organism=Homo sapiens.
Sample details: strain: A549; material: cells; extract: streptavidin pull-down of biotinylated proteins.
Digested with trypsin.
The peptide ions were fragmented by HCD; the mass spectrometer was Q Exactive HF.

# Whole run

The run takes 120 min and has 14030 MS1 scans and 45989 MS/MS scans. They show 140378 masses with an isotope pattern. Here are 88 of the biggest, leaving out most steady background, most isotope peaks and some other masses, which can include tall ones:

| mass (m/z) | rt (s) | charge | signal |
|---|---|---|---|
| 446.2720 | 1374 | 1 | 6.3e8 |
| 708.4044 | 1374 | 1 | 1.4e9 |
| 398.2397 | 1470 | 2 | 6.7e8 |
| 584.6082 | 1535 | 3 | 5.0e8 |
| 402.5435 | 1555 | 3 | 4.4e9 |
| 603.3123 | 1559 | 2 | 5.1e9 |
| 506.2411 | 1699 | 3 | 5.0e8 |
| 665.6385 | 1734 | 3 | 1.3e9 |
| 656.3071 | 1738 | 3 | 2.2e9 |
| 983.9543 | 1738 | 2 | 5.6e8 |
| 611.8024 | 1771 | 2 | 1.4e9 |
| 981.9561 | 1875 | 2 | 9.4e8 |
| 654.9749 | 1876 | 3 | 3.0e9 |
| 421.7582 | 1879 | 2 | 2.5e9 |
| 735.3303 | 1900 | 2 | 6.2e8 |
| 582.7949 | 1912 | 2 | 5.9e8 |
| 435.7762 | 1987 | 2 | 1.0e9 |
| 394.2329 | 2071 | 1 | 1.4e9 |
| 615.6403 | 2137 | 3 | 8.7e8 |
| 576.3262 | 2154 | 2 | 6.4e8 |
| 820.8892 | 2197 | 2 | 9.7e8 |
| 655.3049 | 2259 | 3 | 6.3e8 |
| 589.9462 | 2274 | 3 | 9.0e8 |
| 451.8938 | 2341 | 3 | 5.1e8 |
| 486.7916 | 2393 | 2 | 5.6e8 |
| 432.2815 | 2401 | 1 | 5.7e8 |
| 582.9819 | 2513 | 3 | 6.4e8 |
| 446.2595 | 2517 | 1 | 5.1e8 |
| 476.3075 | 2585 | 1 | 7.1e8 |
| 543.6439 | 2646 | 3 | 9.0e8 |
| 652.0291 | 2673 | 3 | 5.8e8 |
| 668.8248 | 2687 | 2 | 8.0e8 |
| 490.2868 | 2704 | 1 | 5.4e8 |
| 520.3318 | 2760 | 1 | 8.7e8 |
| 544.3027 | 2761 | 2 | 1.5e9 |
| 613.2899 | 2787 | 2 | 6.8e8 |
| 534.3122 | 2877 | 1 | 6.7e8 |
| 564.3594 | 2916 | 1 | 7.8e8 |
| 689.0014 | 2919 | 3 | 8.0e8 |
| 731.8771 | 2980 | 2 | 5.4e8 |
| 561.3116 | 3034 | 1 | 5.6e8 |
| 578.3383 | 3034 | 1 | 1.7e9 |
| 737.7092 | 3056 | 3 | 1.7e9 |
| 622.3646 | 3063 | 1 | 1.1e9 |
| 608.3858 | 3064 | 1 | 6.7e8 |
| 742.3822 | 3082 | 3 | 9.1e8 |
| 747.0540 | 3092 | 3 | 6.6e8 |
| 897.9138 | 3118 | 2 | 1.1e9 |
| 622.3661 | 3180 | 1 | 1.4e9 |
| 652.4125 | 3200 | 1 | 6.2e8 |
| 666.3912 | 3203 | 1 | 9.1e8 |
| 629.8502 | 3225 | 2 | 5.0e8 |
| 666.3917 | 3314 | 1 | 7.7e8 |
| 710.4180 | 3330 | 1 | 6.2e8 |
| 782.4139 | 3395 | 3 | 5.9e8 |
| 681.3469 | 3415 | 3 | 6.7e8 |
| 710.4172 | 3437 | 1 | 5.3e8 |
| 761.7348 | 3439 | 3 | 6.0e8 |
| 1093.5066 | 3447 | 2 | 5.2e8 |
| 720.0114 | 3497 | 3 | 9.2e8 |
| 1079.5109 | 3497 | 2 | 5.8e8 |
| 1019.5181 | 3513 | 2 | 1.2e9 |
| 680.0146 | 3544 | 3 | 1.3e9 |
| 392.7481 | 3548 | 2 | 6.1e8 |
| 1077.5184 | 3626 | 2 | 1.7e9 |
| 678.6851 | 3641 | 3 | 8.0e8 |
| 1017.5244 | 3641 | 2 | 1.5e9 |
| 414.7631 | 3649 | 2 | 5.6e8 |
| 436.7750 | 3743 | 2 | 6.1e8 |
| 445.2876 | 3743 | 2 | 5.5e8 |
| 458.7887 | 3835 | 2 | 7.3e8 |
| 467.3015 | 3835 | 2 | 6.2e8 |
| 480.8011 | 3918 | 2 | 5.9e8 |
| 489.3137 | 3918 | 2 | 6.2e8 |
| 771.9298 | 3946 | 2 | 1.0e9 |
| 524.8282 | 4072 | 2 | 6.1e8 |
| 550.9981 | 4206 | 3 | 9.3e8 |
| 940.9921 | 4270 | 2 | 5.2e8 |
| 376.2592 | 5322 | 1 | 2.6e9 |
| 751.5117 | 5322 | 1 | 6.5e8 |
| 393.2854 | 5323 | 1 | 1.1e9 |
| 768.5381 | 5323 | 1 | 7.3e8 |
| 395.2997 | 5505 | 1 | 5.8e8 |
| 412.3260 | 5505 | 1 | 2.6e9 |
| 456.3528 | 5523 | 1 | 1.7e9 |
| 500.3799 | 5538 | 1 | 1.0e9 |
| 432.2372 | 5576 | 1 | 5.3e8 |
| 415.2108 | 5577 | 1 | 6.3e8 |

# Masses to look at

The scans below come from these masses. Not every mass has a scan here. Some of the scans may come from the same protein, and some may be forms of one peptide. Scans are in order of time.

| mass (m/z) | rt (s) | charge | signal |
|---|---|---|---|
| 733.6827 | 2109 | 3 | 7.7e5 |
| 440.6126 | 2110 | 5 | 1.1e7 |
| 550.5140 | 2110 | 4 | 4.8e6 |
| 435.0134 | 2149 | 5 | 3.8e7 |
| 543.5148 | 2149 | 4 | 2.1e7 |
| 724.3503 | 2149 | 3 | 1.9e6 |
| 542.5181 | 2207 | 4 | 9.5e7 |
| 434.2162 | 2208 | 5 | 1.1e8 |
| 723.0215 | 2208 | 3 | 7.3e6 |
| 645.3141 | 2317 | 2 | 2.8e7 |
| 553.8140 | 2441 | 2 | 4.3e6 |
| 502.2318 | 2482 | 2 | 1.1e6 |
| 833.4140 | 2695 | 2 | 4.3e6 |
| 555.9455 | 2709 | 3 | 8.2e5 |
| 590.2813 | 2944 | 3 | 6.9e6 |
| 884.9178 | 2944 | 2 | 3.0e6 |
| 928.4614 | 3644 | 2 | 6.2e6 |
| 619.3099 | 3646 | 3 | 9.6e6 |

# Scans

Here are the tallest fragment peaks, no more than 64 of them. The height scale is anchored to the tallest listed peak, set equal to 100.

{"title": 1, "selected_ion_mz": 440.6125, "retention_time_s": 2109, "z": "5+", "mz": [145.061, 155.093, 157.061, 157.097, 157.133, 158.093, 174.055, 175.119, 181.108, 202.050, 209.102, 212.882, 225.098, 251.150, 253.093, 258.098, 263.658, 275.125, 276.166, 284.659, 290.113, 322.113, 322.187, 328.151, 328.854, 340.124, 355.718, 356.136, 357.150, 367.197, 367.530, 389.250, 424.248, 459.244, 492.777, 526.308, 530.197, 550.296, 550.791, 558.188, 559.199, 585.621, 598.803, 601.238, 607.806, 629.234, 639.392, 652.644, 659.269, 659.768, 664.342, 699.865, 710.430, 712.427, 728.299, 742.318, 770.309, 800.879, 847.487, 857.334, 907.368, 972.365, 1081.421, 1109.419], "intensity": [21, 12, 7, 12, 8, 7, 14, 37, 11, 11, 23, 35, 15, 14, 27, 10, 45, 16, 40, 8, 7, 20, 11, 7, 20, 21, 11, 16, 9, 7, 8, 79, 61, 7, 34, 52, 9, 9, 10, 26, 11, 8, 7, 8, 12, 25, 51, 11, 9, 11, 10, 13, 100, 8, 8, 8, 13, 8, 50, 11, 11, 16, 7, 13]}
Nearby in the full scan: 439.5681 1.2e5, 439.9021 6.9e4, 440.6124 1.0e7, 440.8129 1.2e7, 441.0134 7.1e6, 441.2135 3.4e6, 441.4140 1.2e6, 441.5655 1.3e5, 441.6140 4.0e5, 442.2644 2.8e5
Fragment matches:
175.119,y1 +R
276.166,y2 +T
389.250,y3 +L
526.308,y4 +H
263.658,y4^2
639.392,y5 +L
710.430,y6 +A
355.718,y6^2
847.487,y7 +H
424.248,y7^2
492.777,y8^2 +H
328.854,y8^3
550.296,y9^2 +D
367.197,y9^3
607.806,y10^2 +D
664.342,y11^2 +L
699.865,y12^2 +A
652.644,y16^3
145.061,b2 +SG
158.093,y1-NH3
598.803,y10-H2O^2
157.097,GV internal
181.108,HA-CO internal
209.102,HA internal
225.098,DH-CO internal
251.150,LH internal
253.093,DH internal
275.125,HH internal
290.113,W[+31.9898]A internal
322.113,SDH-H2O internal
322.187,HAL internal
340.124,SDH internal
356.136,HW[+31.9898] internal
459.244,HHAL internal
367.530,y9^3 M+1
Likeliest peptide: SGVSDHW[+31.9898]ALDDHHALHLTR, 85%
From: Methylcrotonoyl-CoA carboxylase beta chain, mitochondrial (MCCC2, Q9HCC0)

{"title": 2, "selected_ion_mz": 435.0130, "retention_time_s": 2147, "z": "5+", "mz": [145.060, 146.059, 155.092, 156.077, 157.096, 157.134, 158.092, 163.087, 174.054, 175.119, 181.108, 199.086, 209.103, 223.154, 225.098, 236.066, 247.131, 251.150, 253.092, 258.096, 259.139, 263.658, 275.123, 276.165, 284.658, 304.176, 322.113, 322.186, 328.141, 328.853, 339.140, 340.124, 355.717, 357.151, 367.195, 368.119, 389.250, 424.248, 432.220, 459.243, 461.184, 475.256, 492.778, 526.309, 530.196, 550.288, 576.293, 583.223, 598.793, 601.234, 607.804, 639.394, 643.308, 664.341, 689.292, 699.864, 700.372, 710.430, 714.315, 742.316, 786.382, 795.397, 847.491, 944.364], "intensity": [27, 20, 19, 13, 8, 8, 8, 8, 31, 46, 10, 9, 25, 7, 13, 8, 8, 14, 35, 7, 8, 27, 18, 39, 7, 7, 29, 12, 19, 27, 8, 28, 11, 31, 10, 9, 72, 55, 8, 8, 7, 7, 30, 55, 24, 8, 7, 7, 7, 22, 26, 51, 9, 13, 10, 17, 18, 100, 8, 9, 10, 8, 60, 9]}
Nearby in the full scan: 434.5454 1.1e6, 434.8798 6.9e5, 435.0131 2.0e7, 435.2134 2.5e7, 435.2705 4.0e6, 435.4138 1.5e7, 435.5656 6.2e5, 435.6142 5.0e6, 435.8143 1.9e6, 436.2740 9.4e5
Relative to scan 1, the neutral mass is about 28.00 Da lighter. Shared peaks include that scan's y7^2, y8^2, y8^3, y9^2, y9^3, y10^2, y11^2 and y12^2. Shifted by that mass, divided by the ion's charge: that scan's y16^3 to 643.308.
Fragment matches:
175.119,y1 +R
276.165,y2 +T
389.250,y3 +L
526.309,y4 +H
263.658,y4^2
639.394,y5 +L
710.430,y6 +A
355.717,y6^2
847.491,y7 +H
424.248,y7^2
492.778,y8^2 +H
328.853,y8^3
550.288,y9^2 +D
367.195,y9^3
607.804,y10^2 +D
664.341,y11^2 +L
699.864,y12^2 +A
643.308,y16^3
145.060,b2 +SG
158.092,y1-NH3
259.139,y2-NH3
598.793,y10-H2O^2
786.382,y13-NH3^2
157.096,GV internal
181.108,HA-CO internal
209.103,HA internal
223.154,LH-CO internal
225.098,DH-CO internal
247.131,HH-CO internal
251.150,LH internal
253.092,DH internal
275.123,HH internal
322.113,SDH-H2O internal
322.186,HAL internal
328.141,HW[+3.9949] internal
340.124,SDH internal
368.119,DDH internal
459.243,HHAL internal
530.196,SDHW[+3.9949] internal
700.372,y12^2 M+1
Likeliest peptide: SGVSDHW[+3.9949]ALDDHHALHLTR, 80%
From: Methylcrotonoyl-CoA carboxylase beta chain, mitochondrial (MCCC2, Q9HCC0), if the peptide is right

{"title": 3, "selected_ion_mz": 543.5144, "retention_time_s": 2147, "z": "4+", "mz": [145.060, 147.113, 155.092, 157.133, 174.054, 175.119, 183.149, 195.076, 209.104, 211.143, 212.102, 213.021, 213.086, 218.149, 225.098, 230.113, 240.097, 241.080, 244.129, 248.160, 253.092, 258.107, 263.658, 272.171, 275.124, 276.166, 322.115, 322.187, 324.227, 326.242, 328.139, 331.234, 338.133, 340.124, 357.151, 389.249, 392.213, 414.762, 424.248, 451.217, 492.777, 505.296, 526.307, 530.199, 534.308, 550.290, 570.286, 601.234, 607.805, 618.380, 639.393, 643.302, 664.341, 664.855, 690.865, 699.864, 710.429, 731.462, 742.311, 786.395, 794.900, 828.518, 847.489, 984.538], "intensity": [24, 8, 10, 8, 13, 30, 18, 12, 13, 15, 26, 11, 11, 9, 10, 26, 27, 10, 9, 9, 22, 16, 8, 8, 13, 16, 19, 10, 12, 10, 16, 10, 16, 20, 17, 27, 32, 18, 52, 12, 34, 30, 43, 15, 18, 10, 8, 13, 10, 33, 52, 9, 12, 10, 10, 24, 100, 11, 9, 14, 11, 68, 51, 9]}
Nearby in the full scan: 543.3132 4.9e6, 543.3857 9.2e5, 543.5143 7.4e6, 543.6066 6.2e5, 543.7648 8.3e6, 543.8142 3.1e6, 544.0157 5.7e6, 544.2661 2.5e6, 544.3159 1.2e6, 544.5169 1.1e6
Compared with scan 1, this peptide measures about 28.00 Da lighter. The peaks in common include scan 1's y6, y7, y7^2, y8^2, y9^2, y10^2, y11^2 and y12^2.
Fragment matches:
175.119,y1 +R
276.166,y2 +T
389.249,y3 +L
526.307,y4 +H
263.658,y4^2
639.393,y5 +L
710.429,y6 +A
847.489,y7 +H
424.248,y7^2
984.538,y8 +H
492.777,y8^2
550.290,y9^2 +D
607.805,y10^2 +D
664.341,y11^2 +L
699.864,y12^2 +A
794.900,y13^2 +W[+3.9949]
145.060,b2 +SG
244.129,b3 +V
690.865,y12-H2O^2
786.395,y13-NH3^2
209.104,HA internal
225.098,DH-CO internal
253.092,DH internal
275.124,HH internal
322.115,SDH-H2O internal
322.187,HAL internal
328.139,HW[+3.9949] internal
340.124,SDH internal
530.199,SDHW[+3.9949] internal
Likeliest peptide: SGVSDHW[+3.9949]ALDDHHALHLTR, 90%
From: Methylcrotonoyl-CoA carboxylase beta chain, mitochondrial (MCCC2, Q9HCC0)

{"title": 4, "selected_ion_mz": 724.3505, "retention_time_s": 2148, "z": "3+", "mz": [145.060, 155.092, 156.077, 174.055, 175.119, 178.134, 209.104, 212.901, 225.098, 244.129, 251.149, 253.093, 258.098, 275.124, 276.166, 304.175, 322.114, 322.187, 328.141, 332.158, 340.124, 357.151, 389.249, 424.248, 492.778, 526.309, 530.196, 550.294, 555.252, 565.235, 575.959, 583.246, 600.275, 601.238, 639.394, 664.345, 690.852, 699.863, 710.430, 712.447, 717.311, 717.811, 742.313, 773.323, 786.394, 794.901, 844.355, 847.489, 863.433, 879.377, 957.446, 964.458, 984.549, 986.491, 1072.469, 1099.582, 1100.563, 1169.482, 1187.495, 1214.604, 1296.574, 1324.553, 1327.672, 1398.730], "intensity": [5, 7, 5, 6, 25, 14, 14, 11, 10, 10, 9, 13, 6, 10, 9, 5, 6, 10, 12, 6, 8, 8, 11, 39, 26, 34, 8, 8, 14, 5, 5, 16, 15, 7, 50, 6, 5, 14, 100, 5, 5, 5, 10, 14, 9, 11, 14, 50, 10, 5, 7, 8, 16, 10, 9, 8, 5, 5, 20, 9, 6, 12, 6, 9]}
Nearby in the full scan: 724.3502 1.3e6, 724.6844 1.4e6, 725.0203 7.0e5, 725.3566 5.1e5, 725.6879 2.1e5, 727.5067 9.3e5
The same neutral mass as scan 3, at another charge and at about the same time. Recurring here: scan 3's y7, y7^2, y8, y8^2, y9^2, y11^2, y12^2 and y13^2.
Fragment matches:
175.119,y1 +R
276.166,y2 +T
389.249,y3 +L
526.309,y4 +H
639.394,y5 +L
710.430,y6 +A
847.489,y7 +H
424.248,y7^2
984.549,y8 +H
492.778,y8^2
1099.582,y9 +D
550.294,y9^2
1214.604,y10 +D
664.345,y11^2 +L
1398.730,y12 +A
699.863,y12^2
794.901,y13^2 +W[+3.9949]
863.433,y14^2 +H
964.458,y16^2 +SD
145.060,b2 +SG
244.129,b3 +V
583.246,b6 +SDH
773.323,b7 +W[+3.9949]
844.355,b8 +A
957.446,b9 +L
1072.469,b10 +D
1187.495,b11 +D
1324.553,b12 +H
786.394,y13-NH3^2
565.235,b6-H2O
1169.482,b11-H2O
555.252,a6
209.104,HA internal
225.098,DH-CO internal
251.149,LH internal
253.093,DH internal
275.124,HH internal
322.114,SDH-H2O internal
322.187,HAL internal
328.141,HW[+3.9949] internal
340.124,SDH internal
530.196,SDHW[+3.9949] internal
Likeliest peptide: SGVSDHW[+3.9949]ALDDHHALHLTR, 90%
From: Methylcrotonoyl-CoA carboxylase beta chain, mitochondrial (MCCC2, Q9HCC0)

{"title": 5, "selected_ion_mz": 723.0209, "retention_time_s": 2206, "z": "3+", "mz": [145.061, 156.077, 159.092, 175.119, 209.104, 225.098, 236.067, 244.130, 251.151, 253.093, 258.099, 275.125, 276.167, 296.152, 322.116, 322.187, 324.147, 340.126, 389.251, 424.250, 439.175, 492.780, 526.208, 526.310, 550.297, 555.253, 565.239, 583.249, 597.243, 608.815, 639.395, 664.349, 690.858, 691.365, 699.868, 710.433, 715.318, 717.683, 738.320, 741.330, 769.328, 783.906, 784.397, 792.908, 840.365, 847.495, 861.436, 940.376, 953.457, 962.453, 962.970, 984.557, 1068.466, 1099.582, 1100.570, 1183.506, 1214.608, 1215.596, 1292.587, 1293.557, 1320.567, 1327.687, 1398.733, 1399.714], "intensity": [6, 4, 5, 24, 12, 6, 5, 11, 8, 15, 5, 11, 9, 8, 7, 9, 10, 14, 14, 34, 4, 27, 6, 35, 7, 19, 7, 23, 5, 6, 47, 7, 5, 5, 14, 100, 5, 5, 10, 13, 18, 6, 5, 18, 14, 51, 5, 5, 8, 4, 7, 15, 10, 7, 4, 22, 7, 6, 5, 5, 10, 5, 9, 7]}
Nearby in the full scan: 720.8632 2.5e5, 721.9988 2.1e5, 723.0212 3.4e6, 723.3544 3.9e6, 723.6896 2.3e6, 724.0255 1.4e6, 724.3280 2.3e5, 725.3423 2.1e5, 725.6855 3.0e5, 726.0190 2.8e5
Relative to scan 3, this peptide measures about 3.99 Da lighter. Recurring here: scan 3's y6, y7, y7^2, y8, y8^2, y9^2, y11^2 and y12^2. Shifted by that mass, divided by the ion's charge: that scan's y13^2 to 792.908.
Fragment matches:
175.119,y1 +R
276.167,y2 +T
389.251,y3 +L
526.310,y4 +H
639.395,y5 +L
710.433,y6 +A
847.495,y7 +H
424.250,y7^2
984.557,y8 +H
492.780,y8^2
1099.582,y9 +D
550.297,y9^2
1214.608,y10 +D
1327.687,y11 +L
664.349,y11^2
1398.733,y12 +A
699.868,y12^2
792.908,y13^2 +W
861.436,y14^2 +H
145.061,b2 +SG
244.130,b3 +V
583.249,b6 +SDH
769.328,b7 +W
840.365,b8 +A
953.457,b9 +L
1068.466,b10 +D
1183.506,b11 +D
1320.567,b12 +H
690.858,y12-H2O^2
783.906,y13-H2O^2
784.397,y13-NH3^2
565.239,b6-H2O
555.253,a6
741.330,a7
209.104,HA internal
225.098,DH-CO internal
251.151,LH internal
253.093,DH internal
275.125,HH internal
296.152,HW-CO internal
322.116,SDH-H2O internal
322.187,HAL internal
324.147,HW internal
340.126,SDH internal
439.175,DHW internal
526.208,SDHW internal
159.092,immonium W
691.365,y12-H2O^2 M+1
Likeliest peptide: SGVSDHWALDDHHALHLTR, 99%
From: Methylcrotonoyl-CoA carboxylase beta chain, mitochondrial (MCCC2, Q9HCC0)

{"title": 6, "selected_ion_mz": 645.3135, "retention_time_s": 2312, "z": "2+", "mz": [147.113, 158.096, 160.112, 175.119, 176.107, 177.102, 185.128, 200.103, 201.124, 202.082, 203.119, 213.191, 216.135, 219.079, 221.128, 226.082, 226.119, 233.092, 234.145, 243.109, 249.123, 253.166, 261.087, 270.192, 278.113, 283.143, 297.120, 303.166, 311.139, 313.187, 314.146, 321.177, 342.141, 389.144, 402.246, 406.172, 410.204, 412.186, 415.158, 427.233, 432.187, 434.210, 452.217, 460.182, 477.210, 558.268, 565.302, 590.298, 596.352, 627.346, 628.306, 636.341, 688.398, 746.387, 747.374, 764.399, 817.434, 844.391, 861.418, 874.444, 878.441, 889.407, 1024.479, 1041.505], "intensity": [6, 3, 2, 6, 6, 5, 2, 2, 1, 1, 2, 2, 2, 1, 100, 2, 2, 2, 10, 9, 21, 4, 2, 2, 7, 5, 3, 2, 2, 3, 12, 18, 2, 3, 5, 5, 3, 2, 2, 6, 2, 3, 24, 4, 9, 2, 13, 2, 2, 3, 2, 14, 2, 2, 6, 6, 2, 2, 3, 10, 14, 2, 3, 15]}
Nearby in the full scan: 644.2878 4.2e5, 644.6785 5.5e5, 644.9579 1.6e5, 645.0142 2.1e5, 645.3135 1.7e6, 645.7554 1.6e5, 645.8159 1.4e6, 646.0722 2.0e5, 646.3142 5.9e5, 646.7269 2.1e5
Fragment matches:
147.113,y1 +K
234.145,y2 +S
321.177,y3 +S
452.217,y4 +M
565.302,y5 +I
636.341,y6 +A
764.399,y7 +Q
878.441,y8 +N
1041.505,y9 +Y
249.123,b2 +TF
412.186,b3 +Y
216.135,y2-H2O
303.166,y3-H2O
434.210,y4-H2O
746.387,y7-H2O
747.374,y7-NH3
861.418,y8-NH3
1024.479,y9-NH3
221.128,a2
185.128,AI internal
200.103,QA internal
219.079,MS internal
243.109,NQ internal
278.113,YN internal
283.143,FY-CO internal
311.139,FY internal
313.187,QAI internal
314.146,NQA internal
406.172,YNQ internal
427.233,NQAI internal
477.210,YNQA internal
Likeliest peptide: TFYNQAIMSSK, 99%
From: Methylcrotonoyl-CoA carboxylase beta chain, mitochondrial (MCCC2, Q9HCC0)

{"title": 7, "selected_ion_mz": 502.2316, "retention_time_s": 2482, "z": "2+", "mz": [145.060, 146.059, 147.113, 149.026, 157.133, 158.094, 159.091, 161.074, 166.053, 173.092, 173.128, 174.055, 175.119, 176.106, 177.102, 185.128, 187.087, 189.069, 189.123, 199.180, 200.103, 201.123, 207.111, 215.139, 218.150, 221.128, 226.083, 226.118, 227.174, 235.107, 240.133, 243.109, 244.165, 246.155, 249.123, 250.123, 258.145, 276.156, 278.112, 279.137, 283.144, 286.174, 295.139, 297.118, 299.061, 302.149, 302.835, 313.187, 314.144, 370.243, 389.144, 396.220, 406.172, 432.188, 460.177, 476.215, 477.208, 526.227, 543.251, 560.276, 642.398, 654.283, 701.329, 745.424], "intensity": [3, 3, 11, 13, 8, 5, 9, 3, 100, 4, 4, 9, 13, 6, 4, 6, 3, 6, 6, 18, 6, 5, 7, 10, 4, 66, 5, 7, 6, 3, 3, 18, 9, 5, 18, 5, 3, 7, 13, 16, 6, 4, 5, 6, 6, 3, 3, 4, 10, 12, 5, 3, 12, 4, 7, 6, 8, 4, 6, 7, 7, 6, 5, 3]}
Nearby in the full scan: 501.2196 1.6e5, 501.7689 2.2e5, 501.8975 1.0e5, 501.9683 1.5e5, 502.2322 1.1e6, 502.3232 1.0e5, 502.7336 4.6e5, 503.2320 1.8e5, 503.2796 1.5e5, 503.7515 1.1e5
Compared with scan 6, the neutral mass is about 286.16 Da lighter. Shared peaks include scan 6's b2. Moved by the same mass: that scan's y4 to 166.053 (y1 here), y5 to 279.137 (y2 here).
Fragment matches:
166.053,y1 +M[+15.9949]
279.137,y2 +I
249.123,b2 +TF
526.227,b4 +YN
654.283,b5 +Q
215.139,y2-CH4SO
286.174,y3-CH4SO
221.128,a2
313.187,QAI internal
314.144,NQA internal
406.172,YNQ internal
477.208,YNQA internal
Likeliest peptide: TFYNQAIM[+15.9949], 99%
From: Methylcrotonoyl-CoA carboxylase beta chain, mitochondrial (MCCC2, Q9HCC0)

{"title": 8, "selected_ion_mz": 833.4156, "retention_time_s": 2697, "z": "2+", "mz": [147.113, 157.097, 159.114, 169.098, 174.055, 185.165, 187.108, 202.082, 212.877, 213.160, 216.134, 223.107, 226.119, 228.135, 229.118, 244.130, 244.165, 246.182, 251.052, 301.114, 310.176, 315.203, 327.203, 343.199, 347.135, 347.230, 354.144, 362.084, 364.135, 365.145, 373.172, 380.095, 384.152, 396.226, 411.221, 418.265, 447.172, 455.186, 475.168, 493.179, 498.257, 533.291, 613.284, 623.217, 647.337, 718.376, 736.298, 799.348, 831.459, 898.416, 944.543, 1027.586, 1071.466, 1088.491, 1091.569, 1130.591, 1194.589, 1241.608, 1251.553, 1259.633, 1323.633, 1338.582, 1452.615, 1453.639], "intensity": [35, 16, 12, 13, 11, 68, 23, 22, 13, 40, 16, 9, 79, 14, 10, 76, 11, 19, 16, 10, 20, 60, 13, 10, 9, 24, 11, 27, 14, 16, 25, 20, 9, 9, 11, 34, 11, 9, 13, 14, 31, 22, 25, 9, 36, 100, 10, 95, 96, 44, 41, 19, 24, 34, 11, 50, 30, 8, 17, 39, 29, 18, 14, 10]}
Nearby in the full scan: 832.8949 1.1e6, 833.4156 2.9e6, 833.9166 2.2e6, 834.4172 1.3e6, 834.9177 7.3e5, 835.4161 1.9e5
Fragment matches:
147.113,y1 +K
246.182,y2 +V
347.230,y3 +T
418.265,y4 +A
533.291,y5 +D
647.337,y6 +N
718.376,y7 +A
831.459,y8 +I
944.543,y9 +I
1091.569,y10 +M[+15.9949]
1194.589,y11 +C
1323.633,y12 +E
187.108,b2 +VS
244.130,b3 +G
343.199,b4 +V
1027.586,y10-CH4SO
1130.591,y11-CH4SO
1259.633,y12-CH4SO
169.098,b2-H2O
226.119,b3-H2O
159.114,a2
216.134,a3
315.203,a4
157.097,GV internal
229.118,VE internal
251.052,CM[+15.9949] internal
301.114,AND internal
362.084,ECM[+15.9949]-H2O internal
364.135,CM[+15.9949]I internal
373.172,SGVE internal
380.095,ECM[+15.9949] internal
493.179,ECM[+15.9949]I internal
Likeliest peptide: VSGVECM[+15.9949]IIANDATVK, 99%
From: Methylcrotonoyl-CoA carboxylase beta chain, mitochondrial (MCCC2, Q9HCC0)

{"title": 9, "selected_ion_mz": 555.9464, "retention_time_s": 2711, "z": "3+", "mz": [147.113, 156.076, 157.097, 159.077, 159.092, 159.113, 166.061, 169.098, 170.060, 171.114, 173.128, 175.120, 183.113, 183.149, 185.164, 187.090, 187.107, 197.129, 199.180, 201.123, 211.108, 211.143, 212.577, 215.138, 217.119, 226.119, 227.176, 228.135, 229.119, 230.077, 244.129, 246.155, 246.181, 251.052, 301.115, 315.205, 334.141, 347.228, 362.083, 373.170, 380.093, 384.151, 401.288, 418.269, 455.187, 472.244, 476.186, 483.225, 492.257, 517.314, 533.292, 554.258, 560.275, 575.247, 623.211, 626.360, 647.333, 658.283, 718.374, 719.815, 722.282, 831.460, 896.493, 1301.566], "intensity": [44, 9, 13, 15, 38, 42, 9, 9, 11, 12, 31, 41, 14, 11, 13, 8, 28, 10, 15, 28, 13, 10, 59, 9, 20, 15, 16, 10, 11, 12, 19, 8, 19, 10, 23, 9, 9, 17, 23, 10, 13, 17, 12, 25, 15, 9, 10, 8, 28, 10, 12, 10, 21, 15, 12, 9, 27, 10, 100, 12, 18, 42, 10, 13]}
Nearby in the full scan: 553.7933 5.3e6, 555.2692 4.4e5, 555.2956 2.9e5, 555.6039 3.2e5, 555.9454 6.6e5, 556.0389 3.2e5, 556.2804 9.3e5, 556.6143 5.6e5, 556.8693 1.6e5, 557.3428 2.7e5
Same neutral mass as scan 8, in a different charge state and at about the same time. Recurring here: that scan's y1, y2, y3, y4, y5, y6, y7 and y8.
Fragment matches:
147.113,y1 +K
246.181,y2 +V
347.228,y3 +T
418.269,y4 +A
533.292,y5 +D
647.333,y6 +N
718.374,y7 +A
831.460,y8 +I
187.107,b2 +VS
244.129,b3 +G
472.244,b5 +VE
575.247,b6 +C
722.282,b7 +M[+15.9949]
201.123,y4-NH3^2
169.098,b2-H2O
226.119,b3-H2O
658.283,b7-CH4SO
1301.566,b13-H2O
159.113,a2
157.097,GV internal
199.180,II-CO internal
211.108,VE-H2O internal
227.176,II internal
229.119,VE internal
230.077,ND internal
251.052,CM[+15.9949] internal
301.115,AND internal
362.083,ECM[+15.9949]-H2O internal
373.170,SGVE internal
380.093,ECM[+15.9949] internal
Likeliest peptide: VSGVECM[+15.9949]IIANDATVK, 99%
From: Methylcrotonoyl-CoA carboxylase beta chain, mitochondrial (MCCC2, Q9HCC0)

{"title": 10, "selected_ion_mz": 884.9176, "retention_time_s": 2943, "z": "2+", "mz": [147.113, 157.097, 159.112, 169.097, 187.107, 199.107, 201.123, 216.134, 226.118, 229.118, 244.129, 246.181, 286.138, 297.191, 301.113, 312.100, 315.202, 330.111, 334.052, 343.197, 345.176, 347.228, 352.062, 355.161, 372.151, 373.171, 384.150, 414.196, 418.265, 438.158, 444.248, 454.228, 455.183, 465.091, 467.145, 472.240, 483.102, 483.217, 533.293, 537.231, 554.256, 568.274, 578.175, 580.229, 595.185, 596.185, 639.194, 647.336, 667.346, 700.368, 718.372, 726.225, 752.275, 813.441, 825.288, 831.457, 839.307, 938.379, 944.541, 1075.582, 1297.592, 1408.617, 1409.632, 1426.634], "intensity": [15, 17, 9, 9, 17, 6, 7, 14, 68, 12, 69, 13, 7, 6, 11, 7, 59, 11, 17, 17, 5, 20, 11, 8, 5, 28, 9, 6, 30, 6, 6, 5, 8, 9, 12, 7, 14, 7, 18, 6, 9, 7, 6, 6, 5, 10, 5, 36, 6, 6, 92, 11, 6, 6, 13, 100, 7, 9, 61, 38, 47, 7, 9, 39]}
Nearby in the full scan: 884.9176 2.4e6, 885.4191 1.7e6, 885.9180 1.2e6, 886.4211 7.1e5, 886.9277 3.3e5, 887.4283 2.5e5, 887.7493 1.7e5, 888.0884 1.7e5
Compared with scan 9, this peptide measures about 103.00 Da heavier. Shared peaks include scan 9's y1, y2, y3, y4, y5, y6, y7 and y8. Shifted by that mass: scan 9's b7 to 825.288.
Fragment matches:
147.113,y1 +K
246.181,y2 +V
347.228,y3 +T
418.265,y4 +A
533.293,y5 +D
647.336,y6 +N
718.372,y7 +A
831.457,y8 +I
944.541,y9 +I
1075.582,y10 +M
1297.592,y11 +C[+119.0041]
1426.634,y12 +E
187.107,b2 +VS
244.129,b3 +G
343.197,b4 +V
472.240,b5 +E
825.288,b7 +C[+119.0041]M
938.379,b8 +I
700.368,y7-H2O
813.441,y8-H2O
1408.617,y12-H2O
169.097,b2-H2O
226.118,b3-H2O
454.228,b5-H2O
159.112,a2
216.134,a3
315.202,a4
444.248,a5
157.097,GV internal
201.123,TV internal
229.118,VE internal
286.138,GVE internal
301.113,AND internal
334.052,EC[+119.0041]-H2O internal
352.062,EC[+119.0041] internal
372.151,ANDA internal
373.171,SGVE internal
414.196,IAND internal
465.091,EC[+119.0041]M-H2O internal
467.145,C[+119.0041]MI internal
483.102,EC[+119.0041]M internal
580.229,C[+119.0041]MII internal
596.185,EC[+119.0041]MI internal
1409.632,y12-H2O M+1
Likeliest peptide: VSGVEC[+119.0041]MIIANDATVK, 90%
From: Methylcrotonoyl-CoA carboxylase beta chain, mitochondrial (MCCC2, Q9HCC0)

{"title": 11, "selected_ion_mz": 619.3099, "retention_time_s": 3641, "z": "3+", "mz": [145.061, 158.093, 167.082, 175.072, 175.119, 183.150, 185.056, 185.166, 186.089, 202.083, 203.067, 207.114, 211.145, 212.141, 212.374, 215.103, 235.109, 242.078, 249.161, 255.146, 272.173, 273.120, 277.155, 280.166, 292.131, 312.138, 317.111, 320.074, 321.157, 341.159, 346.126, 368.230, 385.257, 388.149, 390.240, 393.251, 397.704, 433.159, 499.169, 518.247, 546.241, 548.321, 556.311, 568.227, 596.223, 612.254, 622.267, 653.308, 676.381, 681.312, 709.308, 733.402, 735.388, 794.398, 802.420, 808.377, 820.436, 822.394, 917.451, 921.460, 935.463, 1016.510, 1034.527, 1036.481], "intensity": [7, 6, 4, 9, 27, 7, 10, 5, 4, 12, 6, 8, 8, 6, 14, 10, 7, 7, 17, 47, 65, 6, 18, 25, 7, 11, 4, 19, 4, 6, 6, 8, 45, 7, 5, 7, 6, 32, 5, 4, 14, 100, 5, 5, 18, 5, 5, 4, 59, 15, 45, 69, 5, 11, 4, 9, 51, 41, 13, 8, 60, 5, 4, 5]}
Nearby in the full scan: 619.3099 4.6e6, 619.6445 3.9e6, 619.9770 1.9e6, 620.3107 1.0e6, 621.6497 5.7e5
Fragment matches:
175.119,y1 +R
272.173,y2 +P
385.257,y3 +L
548.321,y4 +Y
676.381,y6 +GA
733.402,y7 +G
820.436,y8 +S
935.463,y9 +D
1034.527,y10 +V
211.145,b2 +LP
433.159,b3 +C[+119.0041]
546.241,b4 +I
709.308,b5 +Y
822.394,b6 +L
921.460,b7 +V
1036.481,b8 +D
158.093,y1-NH3
255.146,y2-NH3
368.230,y3-NH3
802.420,y8-H2O
917.451,y9-H2O
1016.510,y10-H2O
183.150,a2
518.247,a4
681.312,a5
794.398,a6
145.061,SG internal
175.072,DS-CO internal
185.056,DS-H2O internal
186.089,GGA internal
202.083,SGG internal
203.067,DS internal
207.114,AY-CO internal
215.103,VD internal
235.109,AY internal
249.161,IY-CO internal
273.120,SGGA internal
277.155,IY internal
292.131,GAY internal
317.111,DSGG internal
320.074,PC[+119.0041] internal
390.240,IYL internal
499.169,C[+119.0041]IY internal
596.223,PC[+119.0041]IY internal
612.254,C[+119.0041]IYL internal
808.377,PC[+119.0041]IYLV internal
Likeliest peptide: LPC[+119.0041]IYLVDSGGAYLPR, 90%
From: Methylcrotonoyl-CoA carboxylase beta chain, mitochondrial (MCCC2, Q9HCC0)

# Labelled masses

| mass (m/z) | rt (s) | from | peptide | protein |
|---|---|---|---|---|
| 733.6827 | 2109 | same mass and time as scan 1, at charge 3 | SGVSDHW[+31.9898]ALDDHHALHLTR | MCCC2 |
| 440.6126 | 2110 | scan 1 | SGVSDHW[+31.9898]ALDDHHALHLTR | MCCC2 |
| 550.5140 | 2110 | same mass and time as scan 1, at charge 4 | SGVSDHW[+31.9898]ALDDHHALHLTR | MCCC2 |
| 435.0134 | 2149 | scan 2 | SGVSDHW[+3.9949]ALDDHHALHLTR (uncertain) | MCCC2, if the peptide is right |
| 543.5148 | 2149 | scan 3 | SGVSDHW[+3.9949]ALDDHHALHLTR | MCCC2 |
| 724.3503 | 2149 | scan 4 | SGVSDHW[+3.9949]ALDDHHALHLTR | MCCC2 |
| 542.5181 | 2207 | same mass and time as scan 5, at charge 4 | SGVSDHWALDDHHALHLTR | MCCC2 |
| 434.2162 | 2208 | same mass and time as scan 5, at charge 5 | SGVSDHWALDDHHALHLTR | MCCC2 |
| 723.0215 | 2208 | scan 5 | SGVSDHWALDDHHALHLTR | MCCC2 |
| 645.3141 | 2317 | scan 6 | TFYNQAIMSSK | MCCC2 |
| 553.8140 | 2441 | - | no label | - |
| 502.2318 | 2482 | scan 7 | TFYNQAIM[+15.9949] | MCCC2 |
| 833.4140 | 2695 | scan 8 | VSGVECM[+15.9949]IIANDATVK | MCCC2 |
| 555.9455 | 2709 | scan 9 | VSGVECM[+15.9949]IIANDATVK | MCCC2 |
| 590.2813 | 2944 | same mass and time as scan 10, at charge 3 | VSGVEC[+119.0041]MIIANDATVK | MCCC2 |
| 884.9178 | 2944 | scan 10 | VSGVEC[+119.0041]MIIANDATVK | MCCC2 |
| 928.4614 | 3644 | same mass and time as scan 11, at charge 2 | LPC[+119.0041]IYLVDSGGAYLPR | MCCC2 |
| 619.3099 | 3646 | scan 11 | LPC[+119.0041]IYLVDSGGAYLPR | MCCC2 |

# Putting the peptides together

- Scans 1, 3, 4, 5, 6, 7, 8, 9, 10 and 11: 5 peptides of Methylcrotonoyl-CoA carboxylase beta chain, mitochondrial (MCCC2, Q9HCC0). These scans cover residues 126-141, 165-180, 194-204 and 270-288 of its 563 residues. Scan 2 may belong here too.